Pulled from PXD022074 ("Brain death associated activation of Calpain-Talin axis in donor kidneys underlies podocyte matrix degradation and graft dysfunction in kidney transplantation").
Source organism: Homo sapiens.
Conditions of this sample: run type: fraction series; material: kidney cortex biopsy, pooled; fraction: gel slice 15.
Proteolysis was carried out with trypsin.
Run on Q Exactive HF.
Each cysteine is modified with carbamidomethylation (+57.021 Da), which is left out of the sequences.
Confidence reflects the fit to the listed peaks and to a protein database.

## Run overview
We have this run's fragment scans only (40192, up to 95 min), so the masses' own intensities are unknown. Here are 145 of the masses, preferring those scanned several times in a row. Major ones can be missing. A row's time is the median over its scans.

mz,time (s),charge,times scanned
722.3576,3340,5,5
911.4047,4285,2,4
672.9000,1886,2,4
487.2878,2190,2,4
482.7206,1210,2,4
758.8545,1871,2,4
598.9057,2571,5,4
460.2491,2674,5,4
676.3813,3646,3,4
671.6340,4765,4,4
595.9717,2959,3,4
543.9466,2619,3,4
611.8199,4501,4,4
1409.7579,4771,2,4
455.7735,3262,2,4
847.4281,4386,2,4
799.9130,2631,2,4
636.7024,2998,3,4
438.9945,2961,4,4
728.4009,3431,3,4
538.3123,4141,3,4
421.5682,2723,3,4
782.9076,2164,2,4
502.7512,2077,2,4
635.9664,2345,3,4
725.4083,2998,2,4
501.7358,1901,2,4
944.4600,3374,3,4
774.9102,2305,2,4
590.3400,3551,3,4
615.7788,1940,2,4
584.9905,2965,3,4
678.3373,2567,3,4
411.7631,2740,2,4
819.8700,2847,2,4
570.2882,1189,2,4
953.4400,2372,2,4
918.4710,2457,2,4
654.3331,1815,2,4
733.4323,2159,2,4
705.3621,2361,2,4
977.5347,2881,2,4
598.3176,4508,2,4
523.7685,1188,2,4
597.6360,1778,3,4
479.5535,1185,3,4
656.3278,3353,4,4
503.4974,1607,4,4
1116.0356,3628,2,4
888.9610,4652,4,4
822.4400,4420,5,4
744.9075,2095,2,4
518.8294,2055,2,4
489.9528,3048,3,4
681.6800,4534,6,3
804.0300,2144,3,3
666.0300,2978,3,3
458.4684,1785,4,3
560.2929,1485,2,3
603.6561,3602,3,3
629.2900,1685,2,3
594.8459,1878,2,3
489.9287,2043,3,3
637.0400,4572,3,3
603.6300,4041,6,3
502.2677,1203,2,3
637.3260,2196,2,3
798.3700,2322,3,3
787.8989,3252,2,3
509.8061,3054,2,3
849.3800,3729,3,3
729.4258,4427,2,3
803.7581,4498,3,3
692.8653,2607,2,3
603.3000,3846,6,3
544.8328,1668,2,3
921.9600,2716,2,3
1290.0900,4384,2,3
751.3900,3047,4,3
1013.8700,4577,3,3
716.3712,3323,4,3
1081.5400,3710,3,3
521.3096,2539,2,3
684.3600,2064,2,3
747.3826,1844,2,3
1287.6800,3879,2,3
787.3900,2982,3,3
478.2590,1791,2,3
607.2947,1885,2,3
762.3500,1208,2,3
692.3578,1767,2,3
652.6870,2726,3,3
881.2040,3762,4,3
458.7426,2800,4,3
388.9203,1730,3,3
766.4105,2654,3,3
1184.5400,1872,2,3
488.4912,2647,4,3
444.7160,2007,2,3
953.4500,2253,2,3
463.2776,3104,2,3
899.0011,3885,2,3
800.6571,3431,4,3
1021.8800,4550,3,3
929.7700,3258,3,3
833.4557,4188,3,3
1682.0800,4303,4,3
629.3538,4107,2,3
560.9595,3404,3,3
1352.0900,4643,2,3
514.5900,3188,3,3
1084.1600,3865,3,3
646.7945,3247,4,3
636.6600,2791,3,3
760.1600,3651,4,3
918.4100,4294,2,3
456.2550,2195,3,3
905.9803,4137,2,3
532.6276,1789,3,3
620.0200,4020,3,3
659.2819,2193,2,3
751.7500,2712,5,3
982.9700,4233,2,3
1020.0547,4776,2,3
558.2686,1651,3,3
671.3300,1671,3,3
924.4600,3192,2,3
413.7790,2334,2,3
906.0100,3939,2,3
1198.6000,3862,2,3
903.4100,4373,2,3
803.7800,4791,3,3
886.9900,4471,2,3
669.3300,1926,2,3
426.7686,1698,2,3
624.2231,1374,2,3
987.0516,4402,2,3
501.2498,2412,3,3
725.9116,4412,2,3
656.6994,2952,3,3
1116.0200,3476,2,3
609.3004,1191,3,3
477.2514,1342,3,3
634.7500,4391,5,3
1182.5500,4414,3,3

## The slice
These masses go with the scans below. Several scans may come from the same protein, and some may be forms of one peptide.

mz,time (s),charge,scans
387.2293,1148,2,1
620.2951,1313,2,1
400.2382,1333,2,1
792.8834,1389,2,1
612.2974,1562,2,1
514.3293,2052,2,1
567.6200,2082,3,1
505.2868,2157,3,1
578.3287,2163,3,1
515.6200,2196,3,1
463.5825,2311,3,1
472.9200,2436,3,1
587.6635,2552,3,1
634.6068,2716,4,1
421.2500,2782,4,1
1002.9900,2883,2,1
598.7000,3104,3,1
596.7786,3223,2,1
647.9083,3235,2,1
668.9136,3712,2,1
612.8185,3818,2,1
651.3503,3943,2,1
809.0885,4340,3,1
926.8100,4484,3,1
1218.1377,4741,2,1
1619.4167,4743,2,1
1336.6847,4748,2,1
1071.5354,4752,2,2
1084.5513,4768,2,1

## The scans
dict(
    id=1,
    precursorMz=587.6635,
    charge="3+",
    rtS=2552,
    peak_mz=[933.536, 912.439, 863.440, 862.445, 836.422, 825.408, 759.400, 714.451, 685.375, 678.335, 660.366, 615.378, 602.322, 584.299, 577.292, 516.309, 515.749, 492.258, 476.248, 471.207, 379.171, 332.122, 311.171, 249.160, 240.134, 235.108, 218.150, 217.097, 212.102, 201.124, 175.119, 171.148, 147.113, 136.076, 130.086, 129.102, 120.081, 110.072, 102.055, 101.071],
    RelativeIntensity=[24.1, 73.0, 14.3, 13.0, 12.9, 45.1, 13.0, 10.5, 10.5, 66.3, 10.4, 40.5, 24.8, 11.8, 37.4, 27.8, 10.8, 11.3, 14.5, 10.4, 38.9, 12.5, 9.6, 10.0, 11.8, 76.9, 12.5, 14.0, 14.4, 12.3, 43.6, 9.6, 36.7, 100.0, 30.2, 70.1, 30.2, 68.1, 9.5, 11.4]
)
Rank 1: (fo)-GGVHLTKDPNVVGQLAK
Confidence: strong, 85%
Could also be: -
Protein: Succinate--CoA ligase [GDP-forming] subunit beta, mitochondrial (SUCLG2, Q96I99)
Identified fragments:
| m/z | ion |
|---|---|
| 129.102 | y(1)-H2O |
| 110.072 | H immonium |
| 615.378 | y(6) |
| 379.171 | b(4) |
| 147.113 | y(1) |
| 130.086 | y(1)-NH3 |
| 516.309 | y(5) |
| 836.422 | b(8) |
| 218.150 | y(2) |
| 201.124 | y(2)-NH3 |
| 101.071 | Q immonium |
| 492.258 | b(5) |
| 515.749 | b(10)-NH3++ |
| 714.451 | y(7) |
| 311.171 | int PNV |

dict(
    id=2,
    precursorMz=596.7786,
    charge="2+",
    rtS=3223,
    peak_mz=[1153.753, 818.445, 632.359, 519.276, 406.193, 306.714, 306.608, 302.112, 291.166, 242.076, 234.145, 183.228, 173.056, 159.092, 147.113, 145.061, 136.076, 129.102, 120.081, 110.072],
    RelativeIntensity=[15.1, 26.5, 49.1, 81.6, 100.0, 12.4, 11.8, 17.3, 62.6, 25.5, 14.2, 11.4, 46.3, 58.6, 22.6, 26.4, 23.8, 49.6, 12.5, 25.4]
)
Rank 1: DGSDWILN(deam)GSK
Confidence: very strong, 99%
Could also be: -
Protein: Long-chain specific acyl-CoA dehydrogenase, mitochondrial (ACADL, P28330)
Identified fragments:
| m/z | ion |
|---|---|
| 406.193 | y(4) |
| 519.276 | y(5) |
| 291.166 | y(3) |
| 159.092 | W immonium |
| 129.102 | y(1)-H2O |
| 632.359 | y(6) |
| 173.056 | b(2) |
| 818.445 | y(7) |
| 145.061 | a(2) |
| 242.076 | b(3)-H2O |
| 147.113 | y(1) |
| 302.112 | int DW |
| 234.145 | y(2) |

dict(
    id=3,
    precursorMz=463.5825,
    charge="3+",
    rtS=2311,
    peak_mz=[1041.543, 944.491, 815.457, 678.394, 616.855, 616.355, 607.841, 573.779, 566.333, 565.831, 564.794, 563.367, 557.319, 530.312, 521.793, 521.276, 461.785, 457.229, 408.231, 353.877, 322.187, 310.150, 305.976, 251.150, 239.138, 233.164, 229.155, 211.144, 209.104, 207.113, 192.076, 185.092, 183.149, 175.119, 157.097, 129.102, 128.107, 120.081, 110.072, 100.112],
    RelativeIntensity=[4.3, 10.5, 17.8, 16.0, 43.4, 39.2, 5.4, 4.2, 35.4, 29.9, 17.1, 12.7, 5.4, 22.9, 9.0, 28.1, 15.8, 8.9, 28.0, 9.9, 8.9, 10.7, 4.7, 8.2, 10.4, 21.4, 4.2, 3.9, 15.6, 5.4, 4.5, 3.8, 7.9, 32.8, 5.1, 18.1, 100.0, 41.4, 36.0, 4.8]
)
Rank 1: IFSPEHDIFRK
Confidence: very strong, 99%
Could also be: -
Protein: Long-chain specific acyl-CoA dehydrogenase, mitochondrial (ACADL, P28330)
Identified fragments:
| m/z | ion |
|---|---|
| 120.081 | F immonium |
| 110.072 | H immonium |
| 521.276 | y(8)++ |
| 408.231 | y(6)++ |
| 233.164 | a(2) |
| 129.102 | y(1)-H2O |
| 815.457 | y(6) |
| 564.794 | y(9)++ |
| 678.394 | y(5) |
| 563.367 | y(4) |
| 944.491 | y(7) |
| 1041.543 | y(8) |

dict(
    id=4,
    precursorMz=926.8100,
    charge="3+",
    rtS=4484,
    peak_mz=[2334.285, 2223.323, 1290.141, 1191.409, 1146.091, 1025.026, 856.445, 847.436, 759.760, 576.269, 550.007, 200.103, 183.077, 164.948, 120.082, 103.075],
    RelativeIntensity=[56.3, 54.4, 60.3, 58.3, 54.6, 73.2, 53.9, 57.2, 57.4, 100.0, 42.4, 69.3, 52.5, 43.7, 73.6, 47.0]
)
Rank 1: AQDTAELFFEDIRLPASALLGEENK isolated at M+1
Confidence: weak, 60%
Could also be: -
Protein: Long-chain specific acyl-CoA dehydrogenase, mitochondrial (ACADL, P28330), if the peptide is right
Identified fragments:
| m/z | ion |
|---|---|
| 576.269 | y(5) |
| 120.082 | F immonium |
| 1025.026 | y(18)++ |
| 200.103 | b(2) |
| 1146.091 | y(20)++ |
| 856.445 | y(8)-NH3 |
| 183.077 | b(2)-NH3 |

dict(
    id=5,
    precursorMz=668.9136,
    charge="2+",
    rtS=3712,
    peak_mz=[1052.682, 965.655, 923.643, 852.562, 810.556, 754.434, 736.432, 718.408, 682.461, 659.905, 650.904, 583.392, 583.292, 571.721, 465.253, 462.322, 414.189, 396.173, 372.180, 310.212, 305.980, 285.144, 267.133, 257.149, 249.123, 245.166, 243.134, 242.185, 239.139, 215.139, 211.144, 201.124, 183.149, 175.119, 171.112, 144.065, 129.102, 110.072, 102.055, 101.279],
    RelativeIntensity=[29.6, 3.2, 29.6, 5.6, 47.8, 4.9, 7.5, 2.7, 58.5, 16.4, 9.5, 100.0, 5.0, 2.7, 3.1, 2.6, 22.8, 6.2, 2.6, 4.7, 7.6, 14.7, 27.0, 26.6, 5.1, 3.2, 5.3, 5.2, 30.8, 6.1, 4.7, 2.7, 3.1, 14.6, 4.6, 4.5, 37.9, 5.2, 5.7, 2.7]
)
Rank 1: (ac)-ELELKVPLVVR
Confidence: weak, 45%
Could also be: -
Protein: Succinate--CoA ligase [GDP-forming] subunit beta, mitochondrial (SUCLG2, Q96I99), if the peptide is right
Identified fragments:
| m/z | ion |
|---|---|
| 583.392 | y(5) |
| 682.461 | y(6) |
| 810.556 | y(7) |
| 923.643 | y(8) |
| 1052.682 | y(9) |
| 267.133 | b(2)-H2O |
| 257.149 | a(2) |
| 414.189 | b(3) |
| 659.905 | p-H2O++ |
| 285.144 | b(2) |
| 175.119 | y(1) |
| 396.173 | b(3)-H2O |
| 215.139 | int LE-CO |
| 102.055 | E immonium |
| 243.134 | int LE |
| 242.185 | int LK |
| 754.434 | b(6) |
| 310.212 | int VPL |
| 211.144 | int PL |
| 144.065 | a(1) |
| 183.149 | int PL-CO |
| 462.322 | y(8)++ |

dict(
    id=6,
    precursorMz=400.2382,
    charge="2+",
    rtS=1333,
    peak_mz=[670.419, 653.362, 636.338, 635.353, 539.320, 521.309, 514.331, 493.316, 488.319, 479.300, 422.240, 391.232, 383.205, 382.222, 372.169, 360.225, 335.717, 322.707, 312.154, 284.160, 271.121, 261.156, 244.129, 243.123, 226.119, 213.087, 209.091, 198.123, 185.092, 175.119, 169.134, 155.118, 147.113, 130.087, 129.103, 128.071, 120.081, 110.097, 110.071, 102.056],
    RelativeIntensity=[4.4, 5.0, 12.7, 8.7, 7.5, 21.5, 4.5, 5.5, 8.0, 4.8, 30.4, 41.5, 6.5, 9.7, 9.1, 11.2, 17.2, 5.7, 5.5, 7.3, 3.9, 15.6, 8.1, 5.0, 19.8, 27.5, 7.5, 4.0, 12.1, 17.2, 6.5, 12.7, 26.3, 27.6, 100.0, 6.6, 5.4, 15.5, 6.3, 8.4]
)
Rank 1: (+26)-EGVKVNK
Confidence: moderate, 75%
Could also be: -
Protein: Succinate--CoA ligase [GDP-forming] subunit beta, mitochondrial (SUCLG2, Q96I99), if the peptide is right
Identified fragments:
| m/z | ion |
|---|---|
| 129.103 | y(1)-H2O |
| 391.232 | p-H2O++ |
| 422.240 | b(4)-H2O |
| 130.087 | y(1)-NH3 |
| 213.087 | b(2) |
| 147.113 | y(1) |
| 521.309 | b(5)-H2O |
| 261.156 | y(2) |
| 636.338 | b(6)-NH3 |
| 185.092 | a(2) |
| 360.225 | y(3) |
| 635.353 | b(6)-H2O |
| 102.056 | E immonium |
| 244.129 | y(2)-NH3 |
| 488.319 | y(4) |
| 539.320 | b(5) |
| 284.160 | a(3) |
| 128.071 | a(1) |
| 322.707 | y(6)++ |
| 312.154 | b(3) |
| 653.362 | b(6) |

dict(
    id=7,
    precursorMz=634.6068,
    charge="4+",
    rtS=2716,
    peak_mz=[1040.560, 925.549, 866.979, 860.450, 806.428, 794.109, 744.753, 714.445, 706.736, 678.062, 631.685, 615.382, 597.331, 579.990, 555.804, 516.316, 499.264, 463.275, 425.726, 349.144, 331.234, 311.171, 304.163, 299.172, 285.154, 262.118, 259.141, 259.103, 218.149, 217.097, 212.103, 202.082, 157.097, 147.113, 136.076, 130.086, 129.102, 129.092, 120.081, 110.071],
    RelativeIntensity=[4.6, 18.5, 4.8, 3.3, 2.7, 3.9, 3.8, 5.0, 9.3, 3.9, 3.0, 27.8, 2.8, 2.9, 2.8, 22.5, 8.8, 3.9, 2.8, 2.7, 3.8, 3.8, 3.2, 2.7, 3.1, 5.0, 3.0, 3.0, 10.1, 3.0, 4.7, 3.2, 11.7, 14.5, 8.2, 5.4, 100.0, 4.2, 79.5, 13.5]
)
Against scan 1, this peptide measures about 774.43 Da heavier. Recurring here: scan 1's y(1), y(2), y(5), y(6) and y(7).
Rank 1: GVFNSGLKGGVHLTKDPNVVGQLAK
Confidence: very strong, 99%
Could also be: -
Protein: Succinate--CoA ligase [GDP-forming] subunit beta, mitochondrial (SUCLG2, Q96I99)
Identified fragments:
| m/z | ion |
|---|---|
| 129.102 | a(2) |
| 120.081 | F immonium |
| 615.382 | y(6) |
| 516.316 | y(5) |
| 925.549 | y(9) |
| 147.113 | y(1) |
| 110.071 | H immonium |
| 157.097 | b(2) |
| 218.149 | y(2) |
| 706.736 | y(21)+++ |
| 130.086 | y(1)-NH3 |
| 714.445 | y(7) |
| 262.118 | int FN |
| 866.979 | y(17)++ |
| 212.103 | int PN |
| 1040.560 | y(10) |
| 463.275 | y(9)++ |
| 331.234 | y(3) |
| 311.171 | int PNV |
| 744.753 | y(22)+++ |
| 860.450 | b(9) |
| 304.163 | b(3) |
| 202.082 | int NS |
| 285.154 | int VGQ |
| 259.103 | int NSG |
| 299.172 | int GQL |

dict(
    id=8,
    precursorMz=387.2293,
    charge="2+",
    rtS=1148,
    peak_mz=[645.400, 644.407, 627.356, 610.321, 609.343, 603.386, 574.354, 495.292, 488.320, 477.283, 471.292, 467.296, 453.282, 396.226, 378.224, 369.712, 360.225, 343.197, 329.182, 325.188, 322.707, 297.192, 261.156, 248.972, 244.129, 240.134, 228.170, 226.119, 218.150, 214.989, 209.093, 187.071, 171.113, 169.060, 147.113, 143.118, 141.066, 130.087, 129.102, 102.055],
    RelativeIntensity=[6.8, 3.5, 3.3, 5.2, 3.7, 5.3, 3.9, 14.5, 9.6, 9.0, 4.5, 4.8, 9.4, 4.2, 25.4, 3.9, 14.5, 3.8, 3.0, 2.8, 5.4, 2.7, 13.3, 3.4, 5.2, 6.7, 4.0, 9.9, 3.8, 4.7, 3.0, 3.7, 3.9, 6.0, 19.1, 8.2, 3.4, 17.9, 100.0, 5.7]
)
Rank 1: EGVKVNK
Confidence: very strong, 99%
Could also be: -
Protein: Succinate--CoA ligase [GDP-forming] subunit beta, mitochondrial (SUCLG2, Q96I99)
Identified fragments:
| m/z | ion |
|---|---|
| 129.102 | y(1)-H2O |
| 378.224 | p-H2O++ |
| 147.113 | y(1) |
| 130.087 | y(1)-NH3 |
| 495.292 | b(5)-H2O |
| 360.225 | y(3) |
| 261.156 | y(2) |
| 488.320 | y(4) |
| 169.060 | b(2)-H2O |
| 102.055 | a(1) |
| 322.707 | y(6)++ |
| 610.321 | b(6)-NH3 |
| 244.129 | y(2)-NH3 |
| 471.292 | y(4)-NH3 |
| 396.226 | b(4)-H2O |
| 228.170 | int VK |
| 343.197 | y(3)-NH3 |
| 187.071 | b(2) |
| 609.343 | b(6)-H2O |
| 644.407 | y(6) |

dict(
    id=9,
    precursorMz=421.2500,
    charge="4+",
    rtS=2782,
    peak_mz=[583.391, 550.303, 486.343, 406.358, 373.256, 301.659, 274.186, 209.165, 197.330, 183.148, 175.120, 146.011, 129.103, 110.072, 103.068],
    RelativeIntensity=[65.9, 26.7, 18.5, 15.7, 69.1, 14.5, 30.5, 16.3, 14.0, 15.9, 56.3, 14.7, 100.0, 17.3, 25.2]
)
Rank 1: ACRELELKVPLVVR
Confidence: strong, 90%
Could also be: -
Protein: Succinate--CoA ligase [GDP-forming] subunit beta, mitochondrial (SUCLG2, Q96I99)
Identified fragments:
| m/z | ion |
|---|---|
| 373.256 | y(3) |
| 583.391 | y(5) |
| 175.120 | y(1) |
| 274.186 | y(2) |
| 550.303 | b(9)++ |
| 486.343 | y(4) |

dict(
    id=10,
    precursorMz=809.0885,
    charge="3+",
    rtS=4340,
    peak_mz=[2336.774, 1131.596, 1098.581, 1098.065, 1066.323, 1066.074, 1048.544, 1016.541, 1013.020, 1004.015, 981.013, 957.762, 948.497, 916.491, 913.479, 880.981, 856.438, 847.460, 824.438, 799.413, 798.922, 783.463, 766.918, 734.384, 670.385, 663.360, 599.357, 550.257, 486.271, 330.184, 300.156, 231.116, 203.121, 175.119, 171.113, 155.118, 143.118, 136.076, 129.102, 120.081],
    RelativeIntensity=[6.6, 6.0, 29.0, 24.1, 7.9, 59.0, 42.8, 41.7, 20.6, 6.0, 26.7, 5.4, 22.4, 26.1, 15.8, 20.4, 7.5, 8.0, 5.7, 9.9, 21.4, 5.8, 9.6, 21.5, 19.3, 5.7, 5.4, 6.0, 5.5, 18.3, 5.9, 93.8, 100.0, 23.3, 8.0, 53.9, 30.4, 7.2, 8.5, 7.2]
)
Rank 1: VMVAEALDISRETYLAILM(ox)DR
Confidence: very strong, 99%
Could also be: -
Protein: Succinate--CoA ligase [GDP-forming] subunit beta, mitochondrial (SUCLG2, Q96I99)
Identified fragments:
| m/z | ion |
|---|---|
| 203.121 | a(2) |
| 231.116 | b(2) |
| 1066.074 | y(19)-CH4SO++ |
| 1048.544 | y(18)++ |
| 1016.541 | y(18)-CH4SO++ |
| 143.118 | int VA-CO |
| 981.013 | y(17)-CH4SO++ |
| 916.491 | y(16)-CH4SO++ |
| 1098.065 | y(19)++ |
| 175.119 | y(1) |
| 948.497 | y(16)++ |
| 734.384 | y(6) |
| 798.922 | y(13)++ |
| 1013.020 | y(17)++ |
| 670.385 | y(6)-CH4SO |
| 330.184 | b(3) |
| 171.113 | int VA |
| 847.460 | y(7) |
| 856.438 | y(14)++ |
| 136.076 | Y immonium |
| 1004.015 | y(17)-H2O++ |
| 550.257 | y(4) |
| 300.156 | int VAE |
| 824.438 | y(14)-CH4SO++ |

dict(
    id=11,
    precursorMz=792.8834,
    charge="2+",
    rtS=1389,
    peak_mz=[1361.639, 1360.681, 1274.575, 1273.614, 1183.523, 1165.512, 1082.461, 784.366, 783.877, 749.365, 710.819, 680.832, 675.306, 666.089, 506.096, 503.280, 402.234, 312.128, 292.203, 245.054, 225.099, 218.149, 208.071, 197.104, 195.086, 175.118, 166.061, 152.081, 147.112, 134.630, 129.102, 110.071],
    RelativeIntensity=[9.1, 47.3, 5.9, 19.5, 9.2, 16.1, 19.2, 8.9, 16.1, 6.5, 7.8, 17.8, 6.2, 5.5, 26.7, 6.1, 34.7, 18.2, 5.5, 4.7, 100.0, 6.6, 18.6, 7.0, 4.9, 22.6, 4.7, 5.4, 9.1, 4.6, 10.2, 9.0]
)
Rank 1: SHSGGEERLETPSAK
Confidence: very strong, 99%
Could also be: -
Protein: Long-chain specific acyl-CoA dehydrogenase, mitochondrial (ACADL, P28330)
Identified fragments:
| m/z | ion |
|---|---|
| 225.099 | b(2) |
| 1360.681 | y(13) |
| 402.234 | y(4) |
| 1273.614 | y(12) |
| 1082.461 | b(10) |
| 312.128 | b(3) |
| 680.832 | y(13)++ |
| 783.877 | p-H2O++ |
| 1165.512 | b(11)-H2O |
| 129.102 | y(1)-H2O |
| 1183.523 | b(11) |
| 147.112 | y(1) |
| 110.071 | H immonium |
| 784.366 | p-NH3++ |
| 710.819 | b(14)-H2O++ |
| 197.104 | a(2) |
| 218.149 | y(2) |
| 749.365 | y(14)++ |
| 675.306 | b(13)-H2O++ |
| 503.280 | y(5) |

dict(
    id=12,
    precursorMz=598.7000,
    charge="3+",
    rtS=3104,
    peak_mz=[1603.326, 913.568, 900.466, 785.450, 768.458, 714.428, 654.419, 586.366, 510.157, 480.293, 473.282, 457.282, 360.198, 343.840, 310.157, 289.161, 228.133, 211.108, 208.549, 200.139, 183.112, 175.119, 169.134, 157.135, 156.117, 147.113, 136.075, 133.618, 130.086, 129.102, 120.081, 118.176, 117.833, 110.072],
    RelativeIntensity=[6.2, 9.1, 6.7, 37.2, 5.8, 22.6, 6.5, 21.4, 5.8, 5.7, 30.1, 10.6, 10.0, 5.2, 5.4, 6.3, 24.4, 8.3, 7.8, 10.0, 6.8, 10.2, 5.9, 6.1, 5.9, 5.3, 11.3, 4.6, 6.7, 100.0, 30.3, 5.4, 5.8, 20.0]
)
Rank 1: LNAKEIVLKAQILAGGR
Confidence: strong, 90%
Could also be: -
Protein: Succinate--CoA ligase [GDP-forming] subunit beta, mitochondrial (SUCLG2, Q96I99)
Identified fragments:
| m/z | ion |
|---|---|
| 785.450 | y(8) |
| 473.282 | y(5) |
| 228.133 | b(2) |
| 714.428 | y(7) |
| 586.366 | y(6) |
| 457.282 | y(9)++ |
| 175.119 | y(1) |
| 200.139 | a(2) |
| 360.198 | y(4) |
| 913.568 | y(9) |
| 211.108 | b(2)-NH3 |
| 289.161 | y(3) |
| 768.458 | b(7) |

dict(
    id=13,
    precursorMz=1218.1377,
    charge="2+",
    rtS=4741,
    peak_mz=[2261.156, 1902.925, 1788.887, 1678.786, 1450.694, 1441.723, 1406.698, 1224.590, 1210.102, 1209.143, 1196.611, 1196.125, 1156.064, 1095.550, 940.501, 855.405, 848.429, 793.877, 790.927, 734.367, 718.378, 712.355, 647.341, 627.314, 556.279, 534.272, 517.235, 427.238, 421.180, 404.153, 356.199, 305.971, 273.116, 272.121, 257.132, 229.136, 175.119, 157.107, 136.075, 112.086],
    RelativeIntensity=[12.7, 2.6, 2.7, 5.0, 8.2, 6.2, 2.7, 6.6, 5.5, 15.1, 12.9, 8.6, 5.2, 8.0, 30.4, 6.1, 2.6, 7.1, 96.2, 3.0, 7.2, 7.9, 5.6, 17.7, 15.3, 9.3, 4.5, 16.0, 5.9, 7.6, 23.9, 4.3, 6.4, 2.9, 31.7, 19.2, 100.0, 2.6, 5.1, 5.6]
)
Rank 1: (+26)-VMVAEALDISRETYLAILMDR
Confidence: strong, 90%
Could also be: -
Protein: Succinate--CoA ligase [GDP-forming] subunit beta, mitochondrial (SUCLG2, Q96I99)
Identified fragments:
| m/z | ion |
|---|---|
| 175.119 | y(1) |
| 790.927 | y(13)++ |
| 257.132 | b(2) |
| 940.501 | y(16)++ |
| 356.199 | b(3) |
| 229.136 | a(2) |
| 627.314 | b(6) |
| 427.238 | b(4) |
| 556.279 | b(5) |
| 1209.143 | p-H2O++ |
| 2261.156 | b(20) |
| 534.272 | y(4) |
| 712.355 | b(13)-H2O++ |
| 404.153 | y(3)-NH3 |
| 718.378 | y(6) |
| 273.116 | y(2)-NH3 |
| 1441.723 | b(13) |
| 421.180 | y(3) |
| 112.086 | R-NH3 immonium |
| 136.075 | Y immonium |
| 517.235 | y(4)-NH3 |
| 1788.887 | b(16) |
| 848.429 | y(14)++ |
| 157.107 | y(1)-H2O |

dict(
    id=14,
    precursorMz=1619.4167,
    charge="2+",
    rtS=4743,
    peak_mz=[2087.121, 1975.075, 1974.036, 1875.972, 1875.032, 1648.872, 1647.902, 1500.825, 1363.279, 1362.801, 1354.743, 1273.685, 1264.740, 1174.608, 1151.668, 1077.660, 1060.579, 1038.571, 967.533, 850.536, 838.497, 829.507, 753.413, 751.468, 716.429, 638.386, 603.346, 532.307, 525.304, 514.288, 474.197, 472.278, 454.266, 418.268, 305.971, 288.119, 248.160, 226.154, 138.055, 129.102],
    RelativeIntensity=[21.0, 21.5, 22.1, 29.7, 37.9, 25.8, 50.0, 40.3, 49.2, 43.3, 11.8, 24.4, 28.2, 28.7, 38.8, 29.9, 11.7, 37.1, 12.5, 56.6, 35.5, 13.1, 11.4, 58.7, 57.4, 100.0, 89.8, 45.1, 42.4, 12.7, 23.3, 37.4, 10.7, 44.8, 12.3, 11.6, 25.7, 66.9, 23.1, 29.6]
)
Rank 1: LLTADPKVEAILVNIFGGIVNCAIIANGITK
Confidence: very strong, 99%
Could also be: -
Protein: Succinate--CoA ligase [GDP-forming] subunit beta, mitochondrial (SUCLG2, Q96I99)
Identified fragments:
| m/z | ion |
|---|---|
| 638.386 | int PKVEAI |
| 603.346 | y(6) |
| 226.154 | int PK |
| 716.429 | y(7) |
| 1647.902 | y(16) |
| 532.307 | y(5) |
| 418.268 | y(4) |
| 1362.801 | y(26)++ |
| 525.304 | int PKVEA |
| 1500.825 | y(15) |
| 1151.668 | b(11) |
| 1875.032 | y(18) |
| 1038.571 | b(10) |
| 838.497 | b(8) |
| 129.102 | y(1)-H2O |
| 1174.608 | y(11) |
| 1264.740 | b(12) |
| 248.160 | y(2) |
| 1273.685 | y(12) |
| 829.507 | y(8) |
| 514.288 | b(5) |
| 967.533 | b(9) |
| 1060.579 | y(10) |
| 288.119 | int TAD |
| 454.266 | int PKVE |

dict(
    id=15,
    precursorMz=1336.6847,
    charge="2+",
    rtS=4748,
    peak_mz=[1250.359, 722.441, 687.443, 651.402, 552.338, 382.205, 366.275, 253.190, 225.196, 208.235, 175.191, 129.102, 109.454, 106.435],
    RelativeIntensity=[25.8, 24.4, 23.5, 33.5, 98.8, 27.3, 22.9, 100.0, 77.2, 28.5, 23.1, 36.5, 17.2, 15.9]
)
Rank 1: (+26)-LLIADVAISASEFMFEETRNYVK
Confidence: weak, 40%
Could also be: -
Protein: Long-chain specific acyl-CoA dehydrogenase, mitochondrial (ACADL, P28330), if the peptide is right
Identified fragments:
| m/z | ion |
|---|---|
| 253.190 | b(2) |
| 552.338 | b(5) |
| 225.196 | a(2) |
| 129.102 | y(1)-H2O |
| 651.402 | b(6) |
| 722.441 | b(7) |
| 366.275 | b(3) |

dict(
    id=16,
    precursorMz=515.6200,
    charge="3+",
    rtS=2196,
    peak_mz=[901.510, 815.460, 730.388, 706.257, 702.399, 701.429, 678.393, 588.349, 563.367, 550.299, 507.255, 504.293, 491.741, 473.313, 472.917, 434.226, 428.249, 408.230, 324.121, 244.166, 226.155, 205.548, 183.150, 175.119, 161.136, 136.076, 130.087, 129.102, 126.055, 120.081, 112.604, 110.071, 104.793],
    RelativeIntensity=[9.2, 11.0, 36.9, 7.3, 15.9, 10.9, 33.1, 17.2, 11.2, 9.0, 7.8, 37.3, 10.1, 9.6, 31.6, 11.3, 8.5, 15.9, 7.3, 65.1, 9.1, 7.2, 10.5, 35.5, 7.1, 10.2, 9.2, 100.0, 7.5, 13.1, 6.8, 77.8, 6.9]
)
Compared with scan 3, the neutral mass is about 156.11 Da heavier. Shared peaks include scan 3's y(4), y(5), y(6) and y(6)++.
Rank 1: RIFSPEHDIFRK
Confidence: strong, 90%
Could also be: -
Protein: Long-chain specific acyl-CoA dehydrogenase, mitochondrial (ACADL, P28330)
Identified fragments:
| m/z | ion |
|---|---|
| 129.102 | y(1)-H2O |
| 110.071 | H immonium |
| 504.293 | b(4) |
| 730.388 | b(6) |
| 678.393 | y(5) |
| 408.230 | y(6)++ |
| 120.081 | F immonium |
| 434.226 | b(7)++ |
| 563.367 | y(4) |
| 815.460 | y(6) |
| 491.741 | b(8)++ |
| 130.087 | y(1)-NH3 |

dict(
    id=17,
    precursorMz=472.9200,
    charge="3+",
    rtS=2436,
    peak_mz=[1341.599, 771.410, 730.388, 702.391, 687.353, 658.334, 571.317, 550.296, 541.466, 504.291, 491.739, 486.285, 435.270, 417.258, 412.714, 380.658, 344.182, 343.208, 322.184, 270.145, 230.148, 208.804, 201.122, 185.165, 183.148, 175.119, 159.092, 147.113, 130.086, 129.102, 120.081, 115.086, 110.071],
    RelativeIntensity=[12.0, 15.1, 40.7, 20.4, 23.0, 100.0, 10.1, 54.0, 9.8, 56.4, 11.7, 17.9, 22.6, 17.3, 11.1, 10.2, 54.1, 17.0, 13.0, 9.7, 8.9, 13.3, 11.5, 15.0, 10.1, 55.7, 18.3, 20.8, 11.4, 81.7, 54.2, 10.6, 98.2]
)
Relative to scan 16, the neutral mass is about 128.10 Da lighter. Recurring here: scan 16's b(4), b(6) and b(8)++. Moved by the same mass, divided by the ion's charge: that scan's y(4) to 435.270 (y(3) here), y(5) to 550.296 (y(4) here), y(6) to 687.353 (y(5) here), y(6)++ to 344.182 (y(5)++ here).
Rank 1: RIFSPEHDIFR
Confidence: very strong, 99%
Could also be: -
Protein: Long-chain specific acyl-CoA dehydrogenase, mitochondrial (ACADL, P28330)
Identified fragments:
| m/z | ion |
|---|---|
| 110.071 | H immonium |
| 504.291 | b(4) |
| 175.119 | y(1) |
| 120.081 | F immonium |
| 344.182 | y(5)++ |
| 550.296 | y(4) |
| 730.388 | b(6) |
| 687.353 | y(5) |
| 435.270 | y(3) |
| 702.391 | a(6) |
| 486.285 | b(4)-H2O |
| 417.258 | b(3) |
| 322.184 | y(2) |
| 491.739 | b(8)++ |

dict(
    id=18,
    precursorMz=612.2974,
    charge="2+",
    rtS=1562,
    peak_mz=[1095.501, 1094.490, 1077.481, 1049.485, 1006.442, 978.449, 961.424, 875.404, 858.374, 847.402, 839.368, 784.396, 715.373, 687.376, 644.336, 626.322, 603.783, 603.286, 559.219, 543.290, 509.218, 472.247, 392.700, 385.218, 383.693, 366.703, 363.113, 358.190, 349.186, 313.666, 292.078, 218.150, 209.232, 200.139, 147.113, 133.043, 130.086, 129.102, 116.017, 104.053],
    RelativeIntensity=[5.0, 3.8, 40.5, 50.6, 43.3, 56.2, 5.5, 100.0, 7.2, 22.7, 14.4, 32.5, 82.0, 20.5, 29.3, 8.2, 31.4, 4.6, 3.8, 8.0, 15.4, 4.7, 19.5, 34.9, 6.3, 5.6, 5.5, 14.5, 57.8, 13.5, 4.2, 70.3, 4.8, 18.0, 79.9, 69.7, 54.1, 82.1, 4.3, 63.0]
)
Rank 1: RLDSATACMAK
Confidence: very strong, 99%
Could also be: -
Protein: Long-chain specific acyl-CoA dehydrogenase, mitochondrial (ACADL, P28330)
Identified fragments:
| m/z | ion |
|---|---|
| 875.404 | b(8) |
| 129.102 | y(1)-H2O |
| 715.373 | b(7) |
| 147.113 | y(1) |
| 218.150 | y(2) |
| 133.043 | C(cam) immonium |
| 104.053 | M immonium |
| 349.186 | y(3) |
| 978.449 | a(9) |
| 130.086 | y(1)-NH3 |
| 1049.485 | a(10) |
| 1006.442 | b(9) |
| 1077.481 | b(10) |
| 385.218 | b(3) |
| 603.783 | p-NH3++ |
| 644.336 | b(6) |
| 847.402 | a(8) |
| 687.376 | a(7) |
| 200.139 | y(2)-H2O |
| 509.218 | y(4) |
| 358.190 | b(7)++ |
| 839.368 | y(8) |
| 313.666 | b(6)-H2O++ |
| 626.322 | b(6)-H2O |
| 543.290 | b(5) |
| 858.374 | b(8)-NH3 |
| 363.113 | int ACM |
| 472.247 | b(4) |
| 603.286 | p-H2O++ |
| 292.078 | int CM |

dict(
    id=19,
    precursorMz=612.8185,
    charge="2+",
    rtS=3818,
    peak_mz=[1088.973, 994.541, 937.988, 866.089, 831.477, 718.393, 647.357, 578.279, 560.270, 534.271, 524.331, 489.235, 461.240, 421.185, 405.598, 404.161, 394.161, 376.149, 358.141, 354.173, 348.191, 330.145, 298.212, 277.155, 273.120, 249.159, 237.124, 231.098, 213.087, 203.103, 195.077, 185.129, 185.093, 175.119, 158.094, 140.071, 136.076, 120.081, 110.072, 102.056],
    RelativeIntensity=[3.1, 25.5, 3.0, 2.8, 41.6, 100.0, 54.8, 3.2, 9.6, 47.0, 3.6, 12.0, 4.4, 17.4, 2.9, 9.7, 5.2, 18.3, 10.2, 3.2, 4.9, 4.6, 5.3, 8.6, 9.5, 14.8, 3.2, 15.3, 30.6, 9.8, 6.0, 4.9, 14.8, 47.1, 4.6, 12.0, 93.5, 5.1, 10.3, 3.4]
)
Against scan 13, this peptide measures about 1210.64 Da lighter. Recurring here: scan 13's y(1), y(3), y(4) and y(6).
Rank 1: ETYLAILMDR
Confidence: very strong, 99%
Could also be: -
Protein: Succinate--CoA ligase [GDP-forming] subunit beta, mitochondrial (SUCLG2, Q96I99)
Identified fragments:
| m/z | ion |
|---|---|
| 718.393 | y(6) |
| 136.076 | Y immonium |
| 647.357 | y(5) |
| 175.119 | y(1) |
| 534.271 | y(4) |
| 831.477 | y(7) |
| 213.087 | b(2)-H2O |
| 994.541 | y(8) |
| 376.149 | b(3)-H2O |
| 421.185 | y(3) |
| 231.098 | b(2) |
| 249.159 | int YL-CO |
| 489.235 | b(4)-H2O |
| 203.103 | a(2) |
| 404.161 | y(3)-NH3 |
| 560.270 | b(5)-H2O |
| 273.120 | y(2)-NH3 |
| 277.155 | int YL |
| 298.212 | int LAI |
| 394.161 | b(3) |
| 185.129 | int LA |
| 348.191 | int YLA |
| 158.094 | y(1)-NH3 |
| 102.056 | a(1) |
| 578.279 | b(5) |

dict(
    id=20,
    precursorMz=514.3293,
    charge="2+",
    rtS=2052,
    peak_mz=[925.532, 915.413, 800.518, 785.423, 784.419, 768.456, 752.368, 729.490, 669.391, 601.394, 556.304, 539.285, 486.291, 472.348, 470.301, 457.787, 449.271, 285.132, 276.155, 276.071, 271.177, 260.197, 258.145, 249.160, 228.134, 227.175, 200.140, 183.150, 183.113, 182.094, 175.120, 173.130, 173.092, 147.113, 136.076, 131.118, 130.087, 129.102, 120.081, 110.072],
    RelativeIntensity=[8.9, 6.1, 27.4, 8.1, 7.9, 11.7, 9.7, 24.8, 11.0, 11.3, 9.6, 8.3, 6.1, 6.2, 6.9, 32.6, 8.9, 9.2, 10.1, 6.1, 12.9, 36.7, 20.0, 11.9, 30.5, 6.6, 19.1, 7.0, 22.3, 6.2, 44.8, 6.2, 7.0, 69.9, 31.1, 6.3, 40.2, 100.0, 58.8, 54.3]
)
Rank 1: LNAKEIVLK
Confidence: very strong, 99%
Could also be: -
Protein: Succinate--CoA ligase [GDP-forming] subunit beta, mitochondrial (SUCLG2, Q96I99)
Identified fragments:
| m/z | ion |
|---|---|
| 129.102 | y(1)-H2O |
| 147.113 | y(1) |
| 130.087 | y(1)-NH3 |
| 260.197 | y(2) |
| 457.787 | y(8)++ |
| 228.134 | b(2) |
| 800.518 | y(7) |
| 729.490 | y(6) |
| 258.145 | int KE |
| 200.140 | a(2) |
| 271.177 | a(3) |
| 768.456 | b(7) |
| 601.394 | y(5) |
| 669.391 | b(6) |
| 556.304 | b(5) |
| 449.271 | y(8)-NH3++ |
| 539.285 | b(5)-NH3 |
| 470.301 | int KEIV |
| 472.348 | y(4) |

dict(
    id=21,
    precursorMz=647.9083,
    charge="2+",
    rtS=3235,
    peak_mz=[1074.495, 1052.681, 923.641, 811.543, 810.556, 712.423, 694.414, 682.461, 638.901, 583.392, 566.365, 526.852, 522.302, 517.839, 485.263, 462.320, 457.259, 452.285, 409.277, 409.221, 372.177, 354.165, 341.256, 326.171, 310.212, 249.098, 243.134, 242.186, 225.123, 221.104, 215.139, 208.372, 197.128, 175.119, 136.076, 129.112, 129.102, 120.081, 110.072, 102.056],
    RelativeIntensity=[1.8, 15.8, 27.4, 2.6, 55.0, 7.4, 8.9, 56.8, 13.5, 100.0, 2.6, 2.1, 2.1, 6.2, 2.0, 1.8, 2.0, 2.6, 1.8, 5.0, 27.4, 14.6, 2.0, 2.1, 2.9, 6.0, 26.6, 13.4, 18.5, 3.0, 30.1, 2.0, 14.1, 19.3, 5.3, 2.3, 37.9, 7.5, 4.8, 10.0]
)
Rank 1: ELELKVPLVVR
Confidence: very strong, 99%
Could also be: -
Protein: Succinate--CoA ligase [GDP-forming] subunit beta, mitochondrial (SUCLG2, Q96I99)
Identified fragments:
| m/z | ion |
|---|---|
| 583.392 | y(5) |
| 682.461 | y(6) |
| 810.556 | y(7) |
| 215.139 | a(2) |
| 923.641 | y(8) |
| 372.177 | b(3) |
| 243.134 | b(2) |
| 175.119 | y(1) |
| 225.123 | b(2)-H2O |
| 1052.681 | y(9) |
| 354.165 | b(3)-H2O |
| 197.128 | int VP |
| 638.901 | p-H2O++ |
| 242.186 | int LK |
| 102.056 | a(1) |
| 694.414 | b(6)-H2O |
| 712.423 | b(6) |
| 517.839 | y(9)-H2O++ |
| 310.212 | int VPL |
| 566.365 | y(5)-NH3 |
| 129.112 | R immonium |
| 341.256 | int LKV |
| 485.263 | b(4) |
| 462.320 | y(8)++ |

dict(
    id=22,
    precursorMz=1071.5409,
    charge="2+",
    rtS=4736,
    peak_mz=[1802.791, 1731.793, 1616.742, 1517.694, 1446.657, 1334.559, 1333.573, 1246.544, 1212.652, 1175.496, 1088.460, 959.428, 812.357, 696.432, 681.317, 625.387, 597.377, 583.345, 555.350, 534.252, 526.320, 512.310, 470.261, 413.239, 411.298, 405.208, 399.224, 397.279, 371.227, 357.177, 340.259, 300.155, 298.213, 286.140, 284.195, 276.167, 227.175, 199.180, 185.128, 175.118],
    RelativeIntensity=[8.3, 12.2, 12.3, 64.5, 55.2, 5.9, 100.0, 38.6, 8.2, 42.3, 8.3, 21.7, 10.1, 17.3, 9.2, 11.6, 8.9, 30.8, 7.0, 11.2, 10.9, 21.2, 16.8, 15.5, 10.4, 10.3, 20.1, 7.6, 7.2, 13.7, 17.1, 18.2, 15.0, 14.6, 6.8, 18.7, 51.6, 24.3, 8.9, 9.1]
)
Rank 1: LLIADVAISASEFMFEETR
Confidence: very strong, 99%
Could also be: -
Protein: Long-chain specific acyl-CoA dehydrogenase, mitochondrial (ACADL, P28330)
Identified fragments:
| m/z | ion |
|---|---|
| 1333.573 | y(11) |
| 1517.694 | y(13) |
| 1446.657 | y(12) |
| 227.175 | b(2) |
| 1175.496 | y(9) |
| 1246.544 | y(10) |
| 199.180 | a(2) |
| 959.428 | y(7) |
| 399.224 | int IADV |
| 276.167 | y(2) |
| 300.155 | int IAD |
| 696.432 | b(7) |
| 340.259 | b(3) |
| 413.239 | int LIAD |
| 298.213 | int LIA |
| 286.140 | int ADV |
| 357.177 | int ADVA |
| 1616.742 | y(14) |
| 1731.793 | y(15) |
| 625.387 | b(6) |
| 534.252 | y(4) |
| 526.320 | b(5) |
| 411.298 | b(4) |
| 405.208 | y(3) |
| 812.357 | y(6) |
| 681.317 | y(5) |
| 175.118 | y(1) |
| 185.128 | int IA |
| 1802.791 | y(16) |
| 1088.460 | y(8) |
| 371.227 | int VAIS |
| 284.195 | int VAI |

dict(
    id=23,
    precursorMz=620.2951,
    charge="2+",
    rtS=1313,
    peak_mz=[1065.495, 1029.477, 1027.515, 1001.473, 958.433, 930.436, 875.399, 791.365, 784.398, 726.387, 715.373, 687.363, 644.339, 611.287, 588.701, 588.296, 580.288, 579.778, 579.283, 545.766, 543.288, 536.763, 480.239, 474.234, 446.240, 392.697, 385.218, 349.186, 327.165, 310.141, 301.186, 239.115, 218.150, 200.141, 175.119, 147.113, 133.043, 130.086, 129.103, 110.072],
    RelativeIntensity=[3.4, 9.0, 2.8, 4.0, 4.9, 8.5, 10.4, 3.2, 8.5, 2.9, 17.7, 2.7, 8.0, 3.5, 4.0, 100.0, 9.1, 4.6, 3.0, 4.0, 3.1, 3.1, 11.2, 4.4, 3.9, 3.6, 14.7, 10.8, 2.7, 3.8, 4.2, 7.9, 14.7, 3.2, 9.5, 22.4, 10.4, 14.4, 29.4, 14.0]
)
Against scan 18, the neutral mass is about 16.00 Da heavier. Recurring here: scan 18's b(3), b(5), b(6), b(7), b(8), y(1) and y(2).
Rank 1: RLDSATACM(ox)AK
Confidence: very strong, 99%
Could also be: -
Protein: Long-chain specific acyl-CoA dehydrogenase, mitochondrial (ACADL, P28330)
Identified fragments:
| m/z | ion |
|---|---|
| 588.296 | p-CH4SO++ |
| 129.103 | y(1)-H2O |
| 147.113 | y(1) |
| 715.373 | b(7) |
| 385.218 | b(3) |
| 218.150 | y(2) |
| 130.086 | y(1)-NH3 |
| 349.186 | b(7)-H2O++ |
| 133.043 | C(cam) immonium |
| 875.399 | b(8) |
| 1029.477 | b(10)-CH4SO |
| 644.339 | b(6) |
| 301.186 | y(3)-CH4SO |
| 611.287 | p-H2O++ |
| 200.141 | y(2)-H2O |
| 543.288 | b(5) |

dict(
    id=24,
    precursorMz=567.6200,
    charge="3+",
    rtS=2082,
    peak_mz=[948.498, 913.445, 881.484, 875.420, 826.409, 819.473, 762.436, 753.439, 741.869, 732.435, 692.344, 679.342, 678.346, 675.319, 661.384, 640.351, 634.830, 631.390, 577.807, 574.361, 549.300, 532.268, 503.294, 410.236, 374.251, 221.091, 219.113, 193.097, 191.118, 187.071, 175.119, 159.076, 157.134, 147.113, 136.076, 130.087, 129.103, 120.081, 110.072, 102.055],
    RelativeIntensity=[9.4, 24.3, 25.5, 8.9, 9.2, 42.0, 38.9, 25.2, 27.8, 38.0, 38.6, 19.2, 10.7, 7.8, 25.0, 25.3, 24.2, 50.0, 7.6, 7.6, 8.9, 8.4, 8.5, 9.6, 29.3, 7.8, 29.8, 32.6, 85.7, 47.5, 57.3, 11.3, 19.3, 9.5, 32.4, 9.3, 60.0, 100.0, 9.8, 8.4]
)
Rank 1: AFVDNCLQLHEAKR
Confidence: strong, 90%
Could also be: -
Protein: Long-chain specific acyl-CoA dehydrogenase, mitochondrial (ACADL, P28330)
Identified fragments:
| m/z | ion |
|---|---|
| 120.081 | F immonium |
| 191.118 | a(2) |
| 175.119 | y(1) |
| 692.344 | y(11)++ |
| 219.113 | b(2) |
| 374.251 | y(3) |
| 741.869 | y(12)++ |
| 881.484 | y(7) |
| 640.351 | y(5) |
| 753.439 | y(6) |
| 634.830 | y(10)++ |
| 110.072 | H immonium |
| 503.294 | y(4) |
| 102.055 | E immonium |
| 577.807 | y(9)++ |

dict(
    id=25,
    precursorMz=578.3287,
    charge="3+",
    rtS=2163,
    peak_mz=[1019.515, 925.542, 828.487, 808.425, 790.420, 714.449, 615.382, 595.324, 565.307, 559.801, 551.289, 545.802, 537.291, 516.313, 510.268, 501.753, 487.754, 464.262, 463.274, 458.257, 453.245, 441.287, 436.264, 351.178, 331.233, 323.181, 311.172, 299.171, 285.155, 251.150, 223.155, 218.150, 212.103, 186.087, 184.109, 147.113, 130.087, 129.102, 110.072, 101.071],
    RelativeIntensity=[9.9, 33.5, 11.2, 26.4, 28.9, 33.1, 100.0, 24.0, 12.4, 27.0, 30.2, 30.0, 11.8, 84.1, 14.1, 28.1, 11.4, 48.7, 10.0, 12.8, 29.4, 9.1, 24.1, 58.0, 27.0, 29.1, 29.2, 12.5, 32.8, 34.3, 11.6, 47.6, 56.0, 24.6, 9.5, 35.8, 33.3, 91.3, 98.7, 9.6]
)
Against scan 1, this peptide measures about 28.00 Da lighter. The peaks in common include scan 1's y(1), y(2), y(5), y(6) and y(7). Shifted by that mass: scan 1's b(5) to 464.262, b(8) to 808.425.
Rank 1: GGVHLTKDPNVVGQLAK
Confidence: very strong, 99%
Could also be: -
Protein: Succinate--CoA ligase [GDP-forming] subunit beta, mitochondrial (SUCLG2, Q96I99)
Identified fragments:
| m/z | ion |
|---|---|
| 615.382 | y(6) |
| 110.072 | H immonium |
| 129.102 | y(1)-H2O |
| 516.313 | y(5) |
| 351.178 | b(4) |
| 212.103 | int PN |
| 464.262 | b(5) |
| 218.150 | y(2) |
| 147.113 | y(1) |
| 251.150 | int HL |
| 925.542 | y(9) |
| 130.087 | y(1)-NH3 |
| 714.449 | y(7) |
| 285.155 | int VGQ |
| 551.289 | b(11)-NH3++ |
| 453.245 | b(9)++ |
| 311.172 | int PNV |
| 323.181 | a(4) |
| 790.420 | b(8)-H2O |
| 501.753 | b(10)-NH3++ |
| 559.801 | b(11)++ |
| 331.233 | y(3) |
| 808.425 | b(8) |
| 186.087 | int GQ |
| 436.264 | a(5) |
| 510.268 | b(10)++ |
| 458.257 | int LTKD |
| 299.171 | int GQL |
| 565.307 | b(6) |
| 223.155 | int HL-CO |
| 828.487 | y(8) |
| 463.274 | y(9)++ |
| 1019.515 | b(10) |
| 101.071 | Q immonium |
| 184.109 | int PN-CO |

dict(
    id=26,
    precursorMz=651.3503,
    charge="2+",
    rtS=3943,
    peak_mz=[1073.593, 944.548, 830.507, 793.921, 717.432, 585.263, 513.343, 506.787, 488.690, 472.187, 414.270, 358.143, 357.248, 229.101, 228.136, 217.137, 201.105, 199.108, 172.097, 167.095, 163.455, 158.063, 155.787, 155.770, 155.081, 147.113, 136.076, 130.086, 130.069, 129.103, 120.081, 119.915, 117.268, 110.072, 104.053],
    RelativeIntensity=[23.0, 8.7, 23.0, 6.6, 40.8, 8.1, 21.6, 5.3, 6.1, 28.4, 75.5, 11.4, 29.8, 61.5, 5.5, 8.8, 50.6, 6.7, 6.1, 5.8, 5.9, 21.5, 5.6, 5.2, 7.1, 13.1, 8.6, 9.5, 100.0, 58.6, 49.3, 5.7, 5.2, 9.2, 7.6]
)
Rank 1: (+26)-MAENLGFVGPLK
Confidence: strong, 85%
Could also be: -
Protein: Succinate--CoA ligase [GDP-forming] subunit beta, mitochondrial (SUCLG2, Q96I99)
Identified fragments:
| m/z | ion |
|---|---|
| 130.069 | a(1) |
| 414.270 | y(4) |
| 229.101 | b(2) |
| 129.103 | y(1)-H2O |
| 201.105 | a(2) |
| 120.081 | F immonium |
| 717.432 | y(7) |
| 357.248 | y(3) |
| 472.187 | b(4) |
| 830.507 | y(8) |
| 1073.593 | y(10) |
| 513.343 | y(5) |
| 158.063 | b(1) |
| 147.113 | y(1) |
| 358.143 | b(3) |
| 130.086 | y(1)-NH3 |
| 944.548 | y(9) |
| 585.263 | b(5) |
| 104.053 | M immonium |
| 155.081 | int GP |
| 228.136 | int NL |

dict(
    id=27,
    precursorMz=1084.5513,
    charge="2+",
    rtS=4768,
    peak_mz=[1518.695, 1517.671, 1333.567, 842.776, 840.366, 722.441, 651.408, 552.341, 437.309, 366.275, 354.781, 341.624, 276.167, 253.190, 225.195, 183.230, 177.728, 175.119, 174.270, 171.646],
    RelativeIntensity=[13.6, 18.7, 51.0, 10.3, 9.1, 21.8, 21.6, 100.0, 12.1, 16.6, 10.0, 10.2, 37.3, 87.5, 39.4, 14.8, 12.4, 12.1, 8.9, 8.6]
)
Relative to scan 22, the neutral mass is about 26.02 Da heavier. Shared peaks include scan 22's y(1), y(2), y(11) and y(13). Moved by the same mass: that scan's b(2) to 253.190, b(3) to 366.275, b(4) to 437.309, b(5) to 552.341, b(6) to 651.408.
Rank 1: (+26)-LLIADVAISASEFMFEETR
Confidence: strong, 90%
Could also be: -
Protein: Long-chain specific acyl-CoA dehydrogenase, mitochondrial (ACADL, P28330)
Identified fragments:
| m/z | ion |
|---|---|
| 552.341 | b(5) |
| 253.190 | b(2) |
| 1333.567 | y(11) |
| 225.195 | a(2) |
| 276.167 | y(2) |
| 722.441 | b(7) |
| 651.408 | b(6) |
| 1517.671 | y(13) |
| 366.275 | b(3) |
| 437.309 | b(4) |
| 175.119 | y(1) |

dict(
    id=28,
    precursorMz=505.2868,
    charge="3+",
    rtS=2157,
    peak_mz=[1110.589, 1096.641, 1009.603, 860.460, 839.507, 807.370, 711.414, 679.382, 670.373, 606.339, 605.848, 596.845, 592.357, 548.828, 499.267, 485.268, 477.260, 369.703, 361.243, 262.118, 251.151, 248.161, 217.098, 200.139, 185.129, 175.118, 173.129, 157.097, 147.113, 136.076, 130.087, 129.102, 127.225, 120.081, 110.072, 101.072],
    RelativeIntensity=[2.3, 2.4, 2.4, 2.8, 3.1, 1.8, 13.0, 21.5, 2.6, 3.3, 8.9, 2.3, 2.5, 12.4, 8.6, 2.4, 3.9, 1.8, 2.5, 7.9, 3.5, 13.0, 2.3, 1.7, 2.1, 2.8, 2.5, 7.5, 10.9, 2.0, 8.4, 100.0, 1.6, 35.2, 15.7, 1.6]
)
Relative to scan 7, the neutral mass is about 1021.56 Da lighter. Shared peaks include scan 7's b(2), b(9) and y(1).
Rank 1: GVFNSGLKGGVHLTK
Confidence: very strong, 99%
Could also be: -
Protein: Succinate--CoA ligase [GDP-forming] subunit beta, mitochondrial (SUCLG2, Q96I99)
Identified fragments:
| m/z | ion |
|---|---|
| 129.102 | a(2) |
| 120.081 | F immonium |
| 679.382 | y(13)++ |
| 110.072 | H immonium |
| 711.414 | y(7) |
| 248.161 | y(2) |
| 548.828 | y(11)++ |
| 147.113 | y(1) |
| 605.848 | y(12)++ |
| 130.087 | y(1)-NH3 |
| 262.118 | int FN |
| 157.097 | b(2) |
| 251.151 | int HL |
| 839.507 | y(8) |
| 860.460 | b(9) |
| 670.373 | y(13)-H2O++ |
| 361.243 | y(3) |
| 1096.641 | y(11) |
| 1009.603 | y(10) |
| 596.845 | y(12)-H2O++ |

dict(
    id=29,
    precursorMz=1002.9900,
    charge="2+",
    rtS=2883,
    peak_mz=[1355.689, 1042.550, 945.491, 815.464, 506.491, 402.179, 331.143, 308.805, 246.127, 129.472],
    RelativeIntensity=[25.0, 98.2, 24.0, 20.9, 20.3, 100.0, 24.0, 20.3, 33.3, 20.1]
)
Rank 1: CIGAIAM(ox)TEPGAGSDLQGIK
Confidence: weak, 60%
Could also be: -
Protein: Long-chain specific acyl-CoA dehydrogenase, mitochondrial (ACADL, P28330), if the peptide is right
Identified fragments:
| m/z | ion |
|---|---|
| 402.179 | b(4) |
| 1042.550 | y(11) |
| 246.127 | a(2) |
| 1355.689 | y(14)-CH4SO |
| 945.491 | y(10) |
| 331.143 | b(3) |

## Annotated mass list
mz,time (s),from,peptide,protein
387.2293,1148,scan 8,EGVKVNK,SUCLG2
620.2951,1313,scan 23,RLDSATACM(ox)AK,ACADL
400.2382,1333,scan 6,(+26)-EGVKVNK (uncertain),"SUCLG2, if the peptide is right"
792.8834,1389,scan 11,SHSGGEERLETPSAK,ACADL
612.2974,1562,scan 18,RLDSATACMAK,ACADL
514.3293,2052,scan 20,LNAKEIVLK,SUCLG2
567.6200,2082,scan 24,AFVDNCLQLHEAKR,ACADL
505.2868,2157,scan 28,GVFNSGLKGGVHLTK,SUCLG2
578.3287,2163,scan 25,GGVHLTKDPNVVGQLAK,SUCLG2
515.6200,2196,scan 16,RIFSPEHDIFRK,ACADL
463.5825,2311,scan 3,IFSPEHDIFRK,ACADL
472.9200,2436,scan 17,RIFSPEHDIFR,ACADL
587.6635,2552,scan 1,(fo)-GGVHLTKDPNVVGQLAK,SUCLG2
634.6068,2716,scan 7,GVFNSGLKGGVHLTKDPNVVGQLAK,SUCLG2
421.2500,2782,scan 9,ACRELELKVPLVVR,SUCLG2
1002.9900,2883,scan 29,CIGAIAM(ox)TEPGAGSDLQGIK (uncertain),"ACADL, if the peptide is right"
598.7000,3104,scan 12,LNAKEIVLKAQILAGGR,SUCLG2
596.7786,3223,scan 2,DGSDWILN(deam)GSK,ACADL
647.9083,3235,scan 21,ELELKVPLVVR,SUCLG2
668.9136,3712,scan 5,(ac)-ELELKVPLVVR (only a guess),"SUCLG2, if the peptide is right"
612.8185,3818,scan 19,ETYLAILMDR,SUCLG2
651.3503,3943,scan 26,(+26)-MAENLGFVGPLK,SUCLG2
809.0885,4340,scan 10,VMVAEALDISRETYLAILM(ox)DR,SUCLG2
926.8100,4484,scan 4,AQDTAELFFEDIRLPASALLGEENK isolated at M+1 (uncertain),"ACADL, if the peptide is right"
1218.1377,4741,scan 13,(+26)-VMVAEALDISRETYLAILMDR,SUCLG2
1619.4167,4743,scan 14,LLTADPKVEAILVNIFGGIVNCAIIANGITK,SUCLG2
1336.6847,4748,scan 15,(+26)-LLIADVAISASEFMFEETRNYVK (only a guess),"ACADL, if the peptide is right"
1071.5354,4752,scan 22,LLIADVAISASEFMFEETR,ACADL
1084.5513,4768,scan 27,(+26)-LLIADVAISASEFMFEETR,ACADL

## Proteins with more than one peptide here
- Scans 1, 7, 8, 9, 10, 12, 13, 14, 19, 20, 21, 25, 26 and 28: 12 peptides of Succinate--CoA ligase [GDP-forming] subunit beta, mitochondrial (SUCLG2, Q96I99). These scans cover residues 75-91, 94-118, 133-160, 207-218 and 348-392 of its 432 residues. Scans 5 and 6 may belong here too.
- Scans 2, 3, 11, 16, 17, 18, 22, 23, 24 and 27: 8 peptides of Long-chain specific acyl-CoA dehydrogenase, mitochondrial (ACADL, P28330). These scans cover residues 28-42, 51-62, 191-201, 293-311 and 346-369 of its 430 residues. Scans 4, 15 and 29 may belong here too.